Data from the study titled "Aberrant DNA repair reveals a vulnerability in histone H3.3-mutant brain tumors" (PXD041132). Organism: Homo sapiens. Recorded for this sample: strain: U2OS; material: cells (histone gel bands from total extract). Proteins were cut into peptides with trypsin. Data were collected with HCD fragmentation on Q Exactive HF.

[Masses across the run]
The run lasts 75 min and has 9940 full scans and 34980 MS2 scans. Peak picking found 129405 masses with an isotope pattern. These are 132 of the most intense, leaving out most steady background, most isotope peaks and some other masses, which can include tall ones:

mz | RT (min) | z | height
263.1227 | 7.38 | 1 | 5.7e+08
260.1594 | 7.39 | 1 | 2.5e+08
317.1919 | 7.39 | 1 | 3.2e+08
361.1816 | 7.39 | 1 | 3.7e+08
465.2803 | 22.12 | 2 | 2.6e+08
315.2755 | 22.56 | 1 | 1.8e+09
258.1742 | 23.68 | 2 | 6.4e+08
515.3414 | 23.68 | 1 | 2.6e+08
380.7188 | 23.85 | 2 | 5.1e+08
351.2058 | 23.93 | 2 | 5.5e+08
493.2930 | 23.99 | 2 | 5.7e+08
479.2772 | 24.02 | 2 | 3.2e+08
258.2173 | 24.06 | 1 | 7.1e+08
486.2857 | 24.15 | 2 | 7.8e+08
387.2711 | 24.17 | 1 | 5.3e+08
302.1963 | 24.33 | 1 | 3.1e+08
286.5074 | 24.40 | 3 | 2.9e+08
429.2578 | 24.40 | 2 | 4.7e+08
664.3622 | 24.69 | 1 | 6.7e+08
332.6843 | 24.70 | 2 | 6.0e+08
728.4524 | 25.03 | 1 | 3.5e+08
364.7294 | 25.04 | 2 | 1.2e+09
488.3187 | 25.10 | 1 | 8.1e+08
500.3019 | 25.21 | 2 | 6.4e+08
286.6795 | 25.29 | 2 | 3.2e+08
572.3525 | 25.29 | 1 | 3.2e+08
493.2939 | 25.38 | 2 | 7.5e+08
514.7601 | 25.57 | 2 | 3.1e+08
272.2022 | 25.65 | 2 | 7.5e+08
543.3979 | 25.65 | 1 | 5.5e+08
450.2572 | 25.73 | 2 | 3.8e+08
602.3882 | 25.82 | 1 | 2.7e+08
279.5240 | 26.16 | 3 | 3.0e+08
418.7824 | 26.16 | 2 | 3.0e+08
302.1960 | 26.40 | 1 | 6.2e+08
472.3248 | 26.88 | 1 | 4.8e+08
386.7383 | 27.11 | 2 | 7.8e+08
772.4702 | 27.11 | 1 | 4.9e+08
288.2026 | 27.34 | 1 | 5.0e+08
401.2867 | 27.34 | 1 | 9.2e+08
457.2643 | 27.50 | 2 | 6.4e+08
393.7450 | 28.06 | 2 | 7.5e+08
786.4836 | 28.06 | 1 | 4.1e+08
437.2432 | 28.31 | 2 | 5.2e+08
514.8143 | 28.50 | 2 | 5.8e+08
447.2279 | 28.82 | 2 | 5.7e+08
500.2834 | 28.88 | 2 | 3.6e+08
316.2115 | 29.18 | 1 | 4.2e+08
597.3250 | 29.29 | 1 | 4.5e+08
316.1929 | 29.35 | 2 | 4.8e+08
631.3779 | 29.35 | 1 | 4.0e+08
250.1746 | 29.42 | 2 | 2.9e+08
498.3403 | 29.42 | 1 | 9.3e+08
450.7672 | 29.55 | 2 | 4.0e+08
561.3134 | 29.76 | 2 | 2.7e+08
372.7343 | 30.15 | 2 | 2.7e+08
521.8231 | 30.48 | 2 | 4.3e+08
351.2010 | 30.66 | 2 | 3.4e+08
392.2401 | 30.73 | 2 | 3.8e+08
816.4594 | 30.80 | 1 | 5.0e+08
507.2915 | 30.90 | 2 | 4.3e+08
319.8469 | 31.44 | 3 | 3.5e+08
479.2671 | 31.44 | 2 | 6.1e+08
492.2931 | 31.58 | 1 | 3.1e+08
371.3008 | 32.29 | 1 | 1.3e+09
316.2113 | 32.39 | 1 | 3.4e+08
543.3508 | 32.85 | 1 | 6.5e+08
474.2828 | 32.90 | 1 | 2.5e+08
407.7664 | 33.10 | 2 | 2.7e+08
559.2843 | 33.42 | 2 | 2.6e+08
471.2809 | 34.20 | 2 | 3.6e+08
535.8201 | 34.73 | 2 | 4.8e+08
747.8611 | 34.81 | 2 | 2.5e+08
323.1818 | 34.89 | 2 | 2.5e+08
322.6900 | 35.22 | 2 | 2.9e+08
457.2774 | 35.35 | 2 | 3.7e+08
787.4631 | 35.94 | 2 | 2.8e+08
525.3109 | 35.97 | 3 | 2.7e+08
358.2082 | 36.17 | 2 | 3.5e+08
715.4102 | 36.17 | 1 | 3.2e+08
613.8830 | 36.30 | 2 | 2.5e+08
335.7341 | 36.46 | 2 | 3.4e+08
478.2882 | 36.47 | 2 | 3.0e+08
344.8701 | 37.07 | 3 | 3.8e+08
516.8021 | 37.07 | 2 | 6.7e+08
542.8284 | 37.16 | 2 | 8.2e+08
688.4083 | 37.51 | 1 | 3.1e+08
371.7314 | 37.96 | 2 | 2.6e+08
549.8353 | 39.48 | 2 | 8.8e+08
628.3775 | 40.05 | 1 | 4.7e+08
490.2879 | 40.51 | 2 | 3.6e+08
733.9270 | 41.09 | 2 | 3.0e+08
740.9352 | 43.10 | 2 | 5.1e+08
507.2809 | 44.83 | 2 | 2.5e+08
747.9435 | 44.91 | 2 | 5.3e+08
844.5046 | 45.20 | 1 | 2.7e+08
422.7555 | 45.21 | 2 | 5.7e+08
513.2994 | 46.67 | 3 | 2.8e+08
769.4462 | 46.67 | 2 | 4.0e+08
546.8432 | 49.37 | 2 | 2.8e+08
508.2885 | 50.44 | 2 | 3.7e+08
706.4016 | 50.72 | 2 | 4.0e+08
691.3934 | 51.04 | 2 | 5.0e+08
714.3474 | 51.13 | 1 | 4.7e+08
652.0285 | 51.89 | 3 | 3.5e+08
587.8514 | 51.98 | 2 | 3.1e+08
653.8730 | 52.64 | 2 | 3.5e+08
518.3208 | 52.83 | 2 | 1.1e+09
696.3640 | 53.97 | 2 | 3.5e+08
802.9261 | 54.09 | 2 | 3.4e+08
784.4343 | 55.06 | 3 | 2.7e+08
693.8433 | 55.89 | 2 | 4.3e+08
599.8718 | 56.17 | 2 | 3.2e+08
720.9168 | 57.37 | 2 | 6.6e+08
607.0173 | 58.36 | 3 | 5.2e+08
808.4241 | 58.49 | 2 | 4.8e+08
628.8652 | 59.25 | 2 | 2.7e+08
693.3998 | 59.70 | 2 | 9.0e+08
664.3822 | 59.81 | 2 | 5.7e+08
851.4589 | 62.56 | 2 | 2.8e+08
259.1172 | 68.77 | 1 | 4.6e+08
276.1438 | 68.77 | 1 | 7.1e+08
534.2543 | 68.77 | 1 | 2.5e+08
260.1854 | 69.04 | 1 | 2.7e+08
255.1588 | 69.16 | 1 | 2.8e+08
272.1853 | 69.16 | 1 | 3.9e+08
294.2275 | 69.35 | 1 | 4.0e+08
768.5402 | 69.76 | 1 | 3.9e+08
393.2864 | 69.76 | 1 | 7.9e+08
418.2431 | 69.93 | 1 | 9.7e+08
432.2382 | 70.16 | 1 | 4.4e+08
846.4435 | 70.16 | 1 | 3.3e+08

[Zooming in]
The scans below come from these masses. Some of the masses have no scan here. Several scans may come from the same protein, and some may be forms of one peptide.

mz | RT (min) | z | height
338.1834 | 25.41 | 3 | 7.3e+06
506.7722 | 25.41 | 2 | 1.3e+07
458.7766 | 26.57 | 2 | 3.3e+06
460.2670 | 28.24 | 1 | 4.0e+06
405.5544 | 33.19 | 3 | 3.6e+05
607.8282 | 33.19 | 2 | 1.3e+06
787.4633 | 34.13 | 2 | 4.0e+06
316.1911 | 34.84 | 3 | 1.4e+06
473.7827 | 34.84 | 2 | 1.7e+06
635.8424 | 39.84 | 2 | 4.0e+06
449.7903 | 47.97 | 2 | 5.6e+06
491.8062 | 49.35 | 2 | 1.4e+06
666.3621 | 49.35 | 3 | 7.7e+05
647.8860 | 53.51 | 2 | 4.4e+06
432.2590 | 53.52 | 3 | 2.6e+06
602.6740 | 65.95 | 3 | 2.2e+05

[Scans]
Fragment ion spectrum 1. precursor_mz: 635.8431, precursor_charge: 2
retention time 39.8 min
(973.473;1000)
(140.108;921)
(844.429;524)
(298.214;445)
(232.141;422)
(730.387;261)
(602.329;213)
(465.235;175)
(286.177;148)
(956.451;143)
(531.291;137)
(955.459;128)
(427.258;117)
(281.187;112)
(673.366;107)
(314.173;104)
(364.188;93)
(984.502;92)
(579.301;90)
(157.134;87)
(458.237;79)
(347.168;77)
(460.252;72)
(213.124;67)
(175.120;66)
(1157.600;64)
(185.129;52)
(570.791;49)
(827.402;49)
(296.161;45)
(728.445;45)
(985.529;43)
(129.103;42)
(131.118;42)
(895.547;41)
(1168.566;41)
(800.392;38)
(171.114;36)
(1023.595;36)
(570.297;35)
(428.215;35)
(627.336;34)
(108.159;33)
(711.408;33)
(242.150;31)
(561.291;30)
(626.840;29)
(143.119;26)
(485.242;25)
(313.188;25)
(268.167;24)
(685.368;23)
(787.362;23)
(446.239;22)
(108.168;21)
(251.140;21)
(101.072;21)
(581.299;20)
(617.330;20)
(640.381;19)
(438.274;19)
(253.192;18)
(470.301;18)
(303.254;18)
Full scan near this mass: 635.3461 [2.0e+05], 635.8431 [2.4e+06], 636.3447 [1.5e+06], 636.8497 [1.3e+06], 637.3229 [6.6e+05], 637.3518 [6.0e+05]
Annotated peaks: 175.120 = y1 +R | 232.141 = y2 +G | 347.168 = y3 +D | 460.252 = y4 +L | 531.291 = y5 +A | 602.329 = y6 +A | 673.366 = y7 +A | 730.387 = y8 +G | 844.429 = y9 +N | 973.473 = y10 +E | 1157.600 = y11 +K[Propionyl] | 579.301 = y11++ | 298.214 = b2 +IK[Propionyl] | 427.258 = b3 +E | 827.402 = y9-NH3 | 955.459 = y10-H2O | 956.451 = y10-NH3 | 570.297 = y11-H2O++ | 570.791 = y11-NH3++ | 281.187 = b2-NH3 | 581.299 = b5-NH3 | 626.840 = p-H2O++ | 627.336 = p-NH3++ | 157.134 = int AL-CO | 185.129 = int AL | 286.177 = int K[Propionyl]E-CO | 296.161 = int K[Propionyl]E-H2O | 314.173 = int K[Propionyl]E | 428.215 = int K[Propionyl]EN
Interpretation: IK[Propionyl]ENGAAALDGR 90%
Source protein: Synaptojanin-2-binding protein (SYNJ2BP, P57105)

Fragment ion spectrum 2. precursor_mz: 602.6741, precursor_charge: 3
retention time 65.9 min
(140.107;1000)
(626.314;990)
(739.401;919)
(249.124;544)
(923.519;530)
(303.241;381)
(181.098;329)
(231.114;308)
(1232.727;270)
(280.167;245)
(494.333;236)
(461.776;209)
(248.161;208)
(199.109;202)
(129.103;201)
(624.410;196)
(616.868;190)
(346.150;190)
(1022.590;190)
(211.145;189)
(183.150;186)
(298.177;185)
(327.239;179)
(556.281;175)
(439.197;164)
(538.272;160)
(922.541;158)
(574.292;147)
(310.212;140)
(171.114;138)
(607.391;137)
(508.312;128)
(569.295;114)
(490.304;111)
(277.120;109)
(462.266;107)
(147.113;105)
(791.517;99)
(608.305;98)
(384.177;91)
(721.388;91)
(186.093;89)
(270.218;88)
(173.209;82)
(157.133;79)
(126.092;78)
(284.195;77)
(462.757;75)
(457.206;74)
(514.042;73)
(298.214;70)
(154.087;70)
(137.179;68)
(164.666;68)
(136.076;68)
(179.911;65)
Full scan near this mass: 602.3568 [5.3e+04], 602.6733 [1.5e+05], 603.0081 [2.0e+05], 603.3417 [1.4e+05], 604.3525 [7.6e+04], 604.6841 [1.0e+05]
Annotated peaks: 147.113 = y1 +K | 248.161 = y2 +T | 569.295 = y5 +SSF | 626.314 = y6 +G | 739.401 = y7 +L | 923.519 = y8 +K[Propionyl] | 462.266 = y8++ | 1022.590 = y9 +V | 1232.727 = y11 +PL | 616.868 = y11++ | 277.120 = b2 +EF | 574.292 = b5 +PTV | 129.103 = y1-H2O | 608.305 = y6-H2O | 721.388 = y7-H2O | 457.206 = b4-H2O | 556.281 = b5-H2O | 249.124 = a2 | 171.114 = int LG | 181.098 = int PT-H2O | 183.150 = int PL-CO | 199.109 = int PT | 211.145 = int PL | 270.218 = int K[Propionyl]L-CO | 280.167 = int PTV-H2O | 298.177 = int PTV | 298.214 = int K[Propionyl]L | 310.212 = int VPL | 494.333 = int PLVK[Propionyl] | 508.312 = int PTVPL
Interpretation: EFPTVPLVK[Propionyl]LGSSFTK 90%
Source protein: UTP--glucose-1-phosphate uridylyltransferase (UGP2, Q16851)

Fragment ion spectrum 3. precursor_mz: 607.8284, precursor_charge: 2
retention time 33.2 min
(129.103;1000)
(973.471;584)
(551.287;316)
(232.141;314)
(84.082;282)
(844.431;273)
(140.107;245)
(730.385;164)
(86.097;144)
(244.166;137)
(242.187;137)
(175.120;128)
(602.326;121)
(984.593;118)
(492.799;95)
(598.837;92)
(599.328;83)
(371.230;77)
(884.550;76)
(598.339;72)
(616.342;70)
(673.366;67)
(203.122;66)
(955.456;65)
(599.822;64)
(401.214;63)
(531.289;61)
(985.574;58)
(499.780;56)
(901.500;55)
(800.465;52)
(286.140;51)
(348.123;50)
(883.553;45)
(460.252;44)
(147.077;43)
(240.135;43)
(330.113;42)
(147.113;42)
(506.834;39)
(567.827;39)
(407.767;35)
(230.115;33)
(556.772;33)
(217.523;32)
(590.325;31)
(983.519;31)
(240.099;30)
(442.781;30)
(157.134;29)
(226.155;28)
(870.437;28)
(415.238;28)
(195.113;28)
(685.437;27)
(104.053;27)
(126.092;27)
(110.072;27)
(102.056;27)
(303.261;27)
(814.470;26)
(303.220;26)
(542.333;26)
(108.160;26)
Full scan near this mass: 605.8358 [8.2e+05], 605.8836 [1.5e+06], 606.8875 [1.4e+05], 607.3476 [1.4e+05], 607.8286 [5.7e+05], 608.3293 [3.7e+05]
Relative to scan 1, this peptide measures about 56.03 Da lighter. Shared peaks include scan 1's y2, y4, y5, y6, y7, y8, y9 and y10. Moved by the same mass, divided by the ion's charge: scan 1's b2 to 242.187, b3 to 371.230, y11++ to 551.287.
Annotated peaks: 175.120 = y1 +R | 232.141 = y2 +G | 460.252 = y4 +LD | 531.289 = y5 +A | 602.326 = y6 +A | 673.366 = y7 +A | 730.385 = y8 +G | 844.431 = y9 +N | 973.471 = y10 +E | 551.287 = y11++ +K | 242.187 = b2 +IK | 371.230 = b3 +E | 983.519 = b10 | 955.456 = y10-H2O | 286.140 = int LDG | 84.082 = immonium K-NH3 | 86.097 = immonium L/I | 102.056 = immonium E
Interpretation: IKENGAAALDGR 99%
Source protein: Synaptojanin-2-binding protein (SYNJ2BP, P57105)

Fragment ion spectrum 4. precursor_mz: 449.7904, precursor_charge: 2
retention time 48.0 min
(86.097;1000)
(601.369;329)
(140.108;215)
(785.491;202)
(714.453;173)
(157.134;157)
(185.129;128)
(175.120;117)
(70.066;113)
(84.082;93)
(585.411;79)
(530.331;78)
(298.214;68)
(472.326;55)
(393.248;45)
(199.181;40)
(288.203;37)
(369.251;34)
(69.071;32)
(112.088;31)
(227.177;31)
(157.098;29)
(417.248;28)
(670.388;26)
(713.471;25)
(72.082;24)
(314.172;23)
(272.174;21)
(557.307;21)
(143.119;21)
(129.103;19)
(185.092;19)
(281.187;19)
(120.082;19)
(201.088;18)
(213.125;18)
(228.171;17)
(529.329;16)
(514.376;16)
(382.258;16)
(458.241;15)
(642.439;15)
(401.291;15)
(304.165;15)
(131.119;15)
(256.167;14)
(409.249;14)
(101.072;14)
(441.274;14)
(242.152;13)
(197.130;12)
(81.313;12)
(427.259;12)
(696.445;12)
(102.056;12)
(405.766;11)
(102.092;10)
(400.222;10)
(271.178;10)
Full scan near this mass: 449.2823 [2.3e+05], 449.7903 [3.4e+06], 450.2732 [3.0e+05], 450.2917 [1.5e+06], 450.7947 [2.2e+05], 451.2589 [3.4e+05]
Annotated peaks: 175.120 = y1 +R | 288.203 = y2 +L | 472.326 = y3 +K[Propionyl] | 585.411 = y4 +L | 714.453 = y5 +E | 785.491 = y6 +A | 393.248 = y6++ | 185.129 = b2 +IA | 314.172 = b3 +E | 427.259 = b4 +L | 271.178 = y2-NH3 | 696.445 = y5-H2O | 409.249 = b4-H2O | 157.134 = a2 | 441.274 = p-NH3++ | 201.088 = int AE | 298.214 = int LK[Propionyl] | 86.097 = immonium L/I | 102.056 = immonium E | 112.088 = immonium R-NH3
Interpretation: IAELK[Propionyl]LR 90%
Source protein: Small glutamine-rich tetratricopeptide repeat-containing protein alpha (SGTA, O43765)

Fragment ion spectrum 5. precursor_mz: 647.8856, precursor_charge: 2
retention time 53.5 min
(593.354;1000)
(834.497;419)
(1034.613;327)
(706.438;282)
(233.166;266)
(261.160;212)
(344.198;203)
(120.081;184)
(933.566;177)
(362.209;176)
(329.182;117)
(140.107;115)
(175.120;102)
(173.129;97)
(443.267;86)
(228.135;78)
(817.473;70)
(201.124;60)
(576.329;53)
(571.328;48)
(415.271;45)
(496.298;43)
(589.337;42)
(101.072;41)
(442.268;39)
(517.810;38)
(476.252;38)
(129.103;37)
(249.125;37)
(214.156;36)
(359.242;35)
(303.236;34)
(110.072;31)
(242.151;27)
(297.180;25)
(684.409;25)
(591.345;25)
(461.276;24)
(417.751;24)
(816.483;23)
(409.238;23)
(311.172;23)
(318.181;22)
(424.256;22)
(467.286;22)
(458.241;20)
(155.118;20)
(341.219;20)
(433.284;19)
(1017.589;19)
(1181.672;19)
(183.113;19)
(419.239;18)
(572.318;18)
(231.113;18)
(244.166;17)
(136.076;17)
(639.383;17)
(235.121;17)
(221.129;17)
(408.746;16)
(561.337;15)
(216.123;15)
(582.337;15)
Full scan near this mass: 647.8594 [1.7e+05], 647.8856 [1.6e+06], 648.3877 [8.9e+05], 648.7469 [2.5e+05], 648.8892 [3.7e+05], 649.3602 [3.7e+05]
Annotated peaks: 175.120 = y1 +R | 359.242 = y2 +K[Propionyl] | 496.298 = y3 +H | 593.354 = y4 +P | 706.438 = y5 +I | 834.497 = y6 +Q | 417.751 = y6++ | 933.566 = y7 +V | 467.286 = y7++ | 1034.613 = y8 +T | 517.810 = y8++ | 1181.672 = y9 +F | 591.345 = y9++ | 261.160 = b2 +LF | 362.209 = b3 +T | 461.276 = b4 +V | 589.337 = b5 +Q | 576.329 = y4-NH3 | 817.473 = y6-NH3 | 409.238 = y6-NH3++ | 1017.589 = y8-NH3 | 582.337 = y9-H2O++ | 344.198 = b3-H2O | 443.267 = b4-H2O | 571.328 = b5-H2O | 684.409 = b6-H2O | 233.166 = a2 | 433.284 = a4 | 561.337 = a5 | 173.129 = int TV-CO | 183.113 = int TV-H2O | 201.124 = int TV | 214.156 = int QI-CO | 221.129 = int FT-CO | 228.135 = int VQ | 231.113 = int FT-H2O | 235.121 = int PH | 242.151 = int QI | 249.125 = int FT | 311.172 = int TVQ-H2O | 329.182 = int TVQ | 341.219 = int VQI | 419.239 = int PHK[Propionyl] | 442.268 = int TVQI | 476.252 = int FTVQ | 101.072 = immonium Q | 110.072 = immonium H | 120.081 = immonium F
Interpretation: LFTVQIPHK[Propionyl]R 90%
Source protein: Guanine nucleotide-exchange factor SEC12 (PREB, Q9HCU5)

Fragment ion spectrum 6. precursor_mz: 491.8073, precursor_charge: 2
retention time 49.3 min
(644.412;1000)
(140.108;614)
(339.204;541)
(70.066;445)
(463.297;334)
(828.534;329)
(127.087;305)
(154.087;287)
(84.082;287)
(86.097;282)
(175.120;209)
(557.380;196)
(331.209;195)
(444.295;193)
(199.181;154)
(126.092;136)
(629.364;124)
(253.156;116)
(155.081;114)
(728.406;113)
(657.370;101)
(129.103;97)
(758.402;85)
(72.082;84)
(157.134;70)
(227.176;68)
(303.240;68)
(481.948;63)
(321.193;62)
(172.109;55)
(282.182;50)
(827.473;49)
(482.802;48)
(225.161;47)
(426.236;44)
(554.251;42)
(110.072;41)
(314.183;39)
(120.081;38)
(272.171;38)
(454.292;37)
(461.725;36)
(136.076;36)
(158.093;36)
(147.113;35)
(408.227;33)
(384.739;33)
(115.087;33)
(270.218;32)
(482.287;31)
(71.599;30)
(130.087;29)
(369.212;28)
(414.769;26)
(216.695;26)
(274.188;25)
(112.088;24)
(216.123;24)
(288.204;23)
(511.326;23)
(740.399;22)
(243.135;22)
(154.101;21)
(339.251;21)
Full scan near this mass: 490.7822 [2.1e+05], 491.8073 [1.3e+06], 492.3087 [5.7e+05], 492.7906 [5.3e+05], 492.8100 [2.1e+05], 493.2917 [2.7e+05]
Annotated peaks: 175.120 = y1 +R | 274.188 = y2 +V | 331.209 = y3 +G | 444.295 = y4 +I | 557.380 = y5 +L | 644.412 = y6 +S | 828.534 = y7 +K[Propionyl] | 414.769 = y7++ | 463.297 = y8++ +P | 155.081 = b2 +GP | 339.204 = b3 +K[Propionyl] | 426.236 = b4 +S | 158.093 = y1-NH3 | 314.183 = y3-NH3 | 454.292 = y8-H2O++ | 321.193 = b3-H2O | 408.227 = b4-H2O | 127.087 = a2 | 482.802 = p-H2O++ | 199.181 = int LI-CO | 227.176 = int LI | 282.182 = int PK[Propionyl] | 369.212 = int PK[Propionyl]S | 70.066 = immonium P | 72.082 = immonium V | 86.097 = immonium L/I | 112.088 = immonium R-NH3
Interpretation: GPK[Propionyl]SLIGVR 90%
Source protein: UTP--glucose-1-phosphate uridylyltransferase (UGP2, Q16851)

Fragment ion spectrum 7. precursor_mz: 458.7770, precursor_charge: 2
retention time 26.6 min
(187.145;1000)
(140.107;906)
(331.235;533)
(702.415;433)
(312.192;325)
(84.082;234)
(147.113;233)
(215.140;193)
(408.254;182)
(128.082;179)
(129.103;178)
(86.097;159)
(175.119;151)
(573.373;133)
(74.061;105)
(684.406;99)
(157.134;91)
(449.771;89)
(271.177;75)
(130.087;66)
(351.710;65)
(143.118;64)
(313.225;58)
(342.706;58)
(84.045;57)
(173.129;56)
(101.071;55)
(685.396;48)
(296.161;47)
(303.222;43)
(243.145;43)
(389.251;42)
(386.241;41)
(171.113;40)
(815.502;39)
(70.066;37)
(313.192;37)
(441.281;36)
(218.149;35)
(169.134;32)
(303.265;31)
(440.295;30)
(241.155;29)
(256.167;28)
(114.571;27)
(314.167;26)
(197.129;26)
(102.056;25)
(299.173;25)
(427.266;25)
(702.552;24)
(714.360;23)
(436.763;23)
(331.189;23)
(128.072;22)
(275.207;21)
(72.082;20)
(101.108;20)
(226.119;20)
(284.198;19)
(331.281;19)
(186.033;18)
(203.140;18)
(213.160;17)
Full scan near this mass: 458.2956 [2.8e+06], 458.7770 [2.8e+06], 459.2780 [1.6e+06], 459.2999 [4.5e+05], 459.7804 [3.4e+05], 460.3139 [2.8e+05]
Annotated peaks: 147.113 = y1 +K | 275.207 = y2 +K | 389.251 = y3 +N | 573.373 = y4 +K[Propionyl] | 702.415 = y5 +E | 351.710 = y5++ | 815.502 = y6 +L | 408.254 = y6++ | 215.140 = b2 +TL | 129.103 = y1-H2O | 130.087 = y1-NH3 | 684.406 = y5-H2O | 685.396 = y5-NH3 | 342.706 = y5-H2O++ | 197.129 = b2-H2O | 74.061 = a1 | 187.145 = a2 | 449.771 = p-H2O++ | 243.145 = int NK | 271.177 = int K[Propionyl]N-CO | 299.173 = int K[Propionyl]N | 427.266 = int K[Propionyl]NK | 84.045 = immonium E-H2O | 84.082 = immonium K-NH3 | 86.097 = immonium L/I | 101.108 = immonium K | 102.056 = immonium E
Interpretation: TLEK[Propionyl]NKK 70% or TLEKNK[Propionyl]K 15%
These differ only in where the modification sits.
Source protein: Septin-7 (SEPTIN7, Q16181)

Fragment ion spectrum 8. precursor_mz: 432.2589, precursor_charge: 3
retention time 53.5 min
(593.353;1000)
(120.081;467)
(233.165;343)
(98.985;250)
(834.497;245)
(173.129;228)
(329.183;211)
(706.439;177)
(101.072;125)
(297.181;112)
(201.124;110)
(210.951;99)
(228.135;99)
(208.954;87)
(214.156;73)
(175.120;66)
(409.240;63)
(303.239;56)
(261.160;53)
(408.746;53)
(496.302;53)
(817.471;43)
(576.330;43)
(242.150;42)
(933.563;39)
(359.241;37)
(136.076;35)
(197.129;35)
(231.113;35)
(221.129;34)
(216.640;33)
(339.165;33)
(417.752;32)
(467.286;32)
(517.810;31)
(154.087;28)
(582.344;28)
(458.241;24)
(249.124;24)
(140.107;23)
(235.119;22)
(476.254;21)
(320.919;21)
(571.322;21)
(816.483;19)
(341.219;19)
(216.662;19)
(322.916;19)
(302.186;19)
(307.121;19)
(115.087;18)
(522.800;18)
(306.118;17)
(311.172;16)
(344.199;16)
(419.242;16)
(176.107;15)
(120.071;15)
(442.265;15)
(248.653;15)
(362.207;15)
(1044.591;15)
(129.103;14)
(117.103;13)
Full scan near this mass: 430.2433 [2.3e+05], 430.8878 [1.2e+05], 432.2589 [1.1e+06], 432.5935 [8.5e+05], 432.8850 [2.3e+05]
The same neutral mass as scan 5, at another charge and at about the same time. The peaks in common include scan 5's y3, y4, y5, y6, y6++, y7, y7++ and y8++.
Annotated peaks: 175.120 = y1 +R | 359.241 = y2 +K[Propionyl] | 496.302 = y3 +H | 248.653 = y3++ | 593.353 = y4 +P | 297.181 = y4++ | 706.439 = y5 +I | 834.497 = y6 +Q | 417.752 = y6++ | 933.563 = y7 +V | 467.286 = y7++ | 517.810 = y8++ +T | 261.160 = b2 +LF | 362.207 = b3 +T | 576.330 = y4-NH3 | 817.471 = y6-NH3 | 409.240 = y6-NH3++ | 582.344 = y9-H2O++ | 344.199 = b3-H2O | 571.322 = b5-H2O | 233.165 = a2 | 173.129 = int TV-CO | 201.124 = int TV | 214.156 = int QI-CO | 221.129 = int FT-CO | 228.135 = int VQ | 231.113 = int FT-H2O | 235.119 = int PH | 242.150 = int QI | 249.124 = int FT | 311.172 = int TVQ-H2O | 329.183 = int TVQ | 341.219 = int VQI | 419.242 = int PHK[Propionyl] | 442.265 = int TVQI | 476.254 = int FTVQ | 101.072 = immonium Q | 120.081 = immonium F
Interpretation: LFTVQIPHK[Propionyl]R 90%
Source protein: Guanine nucleotide-exchange factor SEC12 (PREB, Q9HCU5)

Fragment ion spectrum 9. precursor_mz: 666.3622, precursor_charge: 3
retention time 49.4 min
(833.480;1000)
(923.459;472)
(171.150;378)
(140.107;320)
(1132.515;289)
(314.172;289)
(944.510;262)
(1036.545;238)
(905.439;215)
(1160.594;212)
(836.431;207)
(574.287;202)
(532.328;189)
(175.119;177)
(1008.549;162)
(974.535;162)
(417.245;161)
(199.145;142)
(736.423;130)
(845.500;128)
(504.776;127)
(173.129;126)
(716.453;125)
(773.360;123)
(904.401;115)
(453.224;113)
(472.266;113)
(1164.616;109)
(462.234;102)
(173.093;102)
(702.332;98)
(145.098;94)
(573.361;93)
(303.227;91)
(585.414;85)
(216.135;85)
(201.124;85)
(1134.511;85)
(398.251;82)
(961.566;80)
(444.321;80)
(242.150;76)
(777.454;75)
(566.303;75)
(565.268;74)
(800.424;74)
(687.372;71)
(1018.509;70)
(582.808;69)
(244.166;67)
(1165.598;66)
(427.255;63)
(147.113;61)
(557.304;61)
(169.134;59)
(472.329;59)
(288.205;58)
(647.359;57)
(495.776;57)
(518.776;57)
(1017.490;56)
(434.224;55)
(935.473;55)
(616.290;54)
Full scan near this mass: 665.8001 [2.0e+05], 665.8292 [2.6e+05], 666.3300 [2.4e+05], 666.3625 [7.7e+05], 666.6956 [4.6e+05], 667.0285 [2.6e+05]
Annotated peaks: 147.113 = y1 +K | 444.321 = y3 +K[Propionyl]I | 573.361 = y4 +E | 736.423 = y5 +Y | 833.480 = y6 +P | 417.245 = y6++ | 800.424 = y13++ | 242.150 = b2 +IQ | 398.251 = b3 +R | 836.431 = b7 | 923.459 = b8 +S | 462.234 = b8++ | 1036.545 = b9 +I | 518.776 = b9++ | 1164.616 = b10 +Q | 582.808 = b10++ | 944.510 = y7-NH3 | 472.266 = y7-H2O++ | 905.439 = b8-H2O | 453.224 = b8-H2O++ | 574.287 = b10-NH3++ | 1008.549 = a9 | 173.129 = int SI-CO | 201.124 = int SI | 314.172 = int EK[Propionyl] | 427.255 = int EK[Propionyl]I | 687.372 = int PYEK[Propionyl]I
Interpretation: IQRPPEDSIQPYEK[Propionyl]IK 85% or something else 15%
Source protein: UTP--glucose-1-phosphate uridylyltransferase (UGP2, Q16851)

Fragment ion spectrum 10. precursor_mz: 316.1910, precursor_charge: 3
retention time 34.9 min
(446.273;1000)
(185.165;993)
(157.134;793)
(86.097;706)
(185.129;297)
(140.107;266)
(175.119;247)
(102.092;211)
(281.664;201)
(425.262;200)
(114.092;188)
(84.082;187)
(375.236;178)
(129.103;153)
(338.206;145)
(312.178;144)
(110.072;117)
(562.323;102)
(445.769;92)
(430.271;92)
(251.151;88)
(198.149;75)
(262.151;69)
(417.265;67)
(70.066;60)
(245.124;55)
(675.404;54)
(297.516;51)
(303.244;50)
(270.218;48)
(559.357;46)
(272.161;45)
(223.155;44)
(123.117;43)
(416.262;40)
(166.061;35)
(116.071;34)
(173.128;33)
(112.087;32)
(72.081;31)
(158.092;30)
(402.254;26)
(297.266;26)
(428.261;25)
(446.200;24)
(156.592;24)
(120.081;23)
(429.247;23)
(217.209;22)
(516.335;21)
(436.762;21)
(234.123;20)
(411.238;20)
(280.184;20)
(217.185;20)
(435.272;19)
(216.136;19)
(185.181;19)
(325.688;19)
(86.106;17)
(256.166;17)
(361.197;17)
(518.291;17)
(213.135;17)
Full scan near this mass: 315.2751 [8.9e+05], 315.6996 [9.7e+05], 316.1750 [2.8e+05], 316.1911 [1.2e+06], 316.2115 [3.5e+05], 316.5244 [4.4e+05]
Annotated peaks: 175.119 = y1 +R | 312.178 = y2 +H | 156.592 = y2++ | 425.262 = y3 +I | 213.135 = y3++ | 562.323 = y4 +H | 281.664 = y4++ | 675.404 = y5 +L | 338.206 = y5++ | 430.271 = y6++ +K[Propionyl] | 272.161 = b2 +SK[Propionyl] | 158.092 = y1-NH3 | 435.272 = int K[Propionyl]LH | 86.097 = immonium L/I | 110.072 = immonium H | 112.087 = immonium R-NH3
Interpretation: SK[Propionyl]LHIHR 90%
Source protein: OCIA domain-containing protein 2 (OCIAD2, Q56VL3)

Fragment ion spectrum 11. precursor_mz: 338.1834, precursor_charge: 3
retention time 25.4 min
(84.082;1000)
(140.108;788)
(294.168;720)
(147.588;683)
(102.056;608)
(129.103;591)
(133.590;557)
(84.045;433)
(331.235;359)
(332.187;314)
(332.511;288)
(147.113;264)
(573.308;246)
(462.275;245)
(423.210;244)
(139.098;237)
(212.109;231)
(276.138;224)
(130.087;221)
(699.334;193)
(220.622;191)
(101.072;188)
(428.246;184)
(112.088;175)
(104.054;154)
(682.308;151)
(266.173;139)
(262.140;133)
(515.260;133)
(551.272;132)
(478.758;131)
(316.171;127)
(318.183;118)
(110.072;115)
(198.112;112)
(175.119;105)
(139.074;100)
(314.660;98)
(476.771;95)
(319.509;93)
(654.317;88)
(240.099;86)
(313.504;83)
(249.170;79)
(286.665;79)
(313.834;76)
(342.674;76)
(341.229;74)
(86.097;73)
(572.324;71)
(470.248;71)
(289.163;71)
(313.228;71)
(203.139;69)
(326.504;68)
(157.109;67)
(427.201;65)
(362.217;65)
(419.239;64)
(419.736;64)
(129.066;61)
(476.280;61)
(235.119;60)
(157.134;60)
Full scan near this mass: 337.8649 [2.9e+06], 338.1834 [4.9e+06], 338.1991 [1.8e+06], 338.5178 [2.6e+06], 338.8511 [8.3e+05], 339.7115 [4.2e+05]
Annotated peaks: 147.113 = y1 +K | 331.235 = y2 +K[Propionyl] | 462.275 = y3 +M | 294.168 = b2 +RH | 147.588 = b2++ | 423.210 = b3 +E | 212.109 = b3++ | 551.272 = b4 +Q | 276.138 = b4++ | 682.308 = b5 +M | 129.103 = y1-H2O | 130.087 = y1-NH3 | 572.324 = y4-H2O | 573.308 = y4-NH3 | 139.074 = b2-NH3++ | 266.173 = a2 | 654.317 = a5 | 332.511 = p-NH3+++ | 84.045 = immonium E-H2O | 84.082 = immonium K-NH3 | 101.072 = immonium Q | 102.056 = immonium E | 104.054 = immonium M | 110.072 = immonium H | 112.088 = immonium R-NH3
Interpretation: RHEQMK[Propionyl]K 90%
Source protein: Septin-7 (SEPTIN7, Q16181)

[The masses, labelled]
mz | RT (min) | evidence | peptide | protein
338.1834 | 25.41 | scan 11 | RHEQMK[Propionyl]K | SEPTIN7
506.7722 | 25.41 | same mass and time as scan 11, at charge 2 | RHEQMK[Propionyl]K | SEPTIN7
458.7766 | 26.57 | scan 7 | TLEK[Propionyl]NKK (site uncertain) | SEPTIN7
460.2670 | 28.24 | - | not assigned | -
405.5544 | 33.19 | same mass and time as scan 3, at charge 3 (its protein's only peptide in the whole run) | IKENGAAALDGR | SYNJ2BP (rests on one peptide)
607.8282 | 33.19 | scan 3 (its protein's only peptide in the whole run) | IKENGAAALDGR | SYNJ2BP (rests on one peptide)
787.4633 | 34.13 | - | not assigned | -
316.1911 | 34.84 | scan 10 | SK[Propionyl]LHIHR | OCIAD2
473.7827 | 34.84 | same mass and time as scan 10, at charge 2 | SK[Propionyl]LHIHR | OCIAD2
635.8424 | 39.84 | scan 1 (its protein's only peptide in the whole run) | IK[Propionyl]ENGAAALDGR | SYNJ2BP (rests on one peptide)
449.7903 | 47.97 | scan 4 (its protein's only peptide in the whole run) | IAELK[Propionyl]LR | SGTA (rests on one peptide)
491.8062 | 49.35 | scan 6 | GPK[Propionyl]SLIGVR | UGP2
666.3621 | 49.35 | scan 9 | IQRPPEDSIQPYEK[Propionyl]IK | UGP2
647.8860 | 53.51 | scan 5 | LFTVQIPHK[Propionyl]R | PREB
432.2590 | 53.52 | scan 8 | LFTVQIPHK[Propionyl]R | PREB
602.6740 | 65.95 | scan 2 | EFPTVPLVK[Propionyl]LGSSFTK | UGP2

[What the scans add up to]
- Scans 2, 6 and 9: 3 peptides of UTP--glucose-1-phosphate uridylyltransferase (UGP2, Q16851). These scans cover residues 78-93, 125-133 and 423-438 of its 508 residues.
- Scans 7 and 11: 2 peptides of Septin-7 (SEPTIN7, Q16181). These scans cover residues 382-388 and 426-432 of its 437 residues.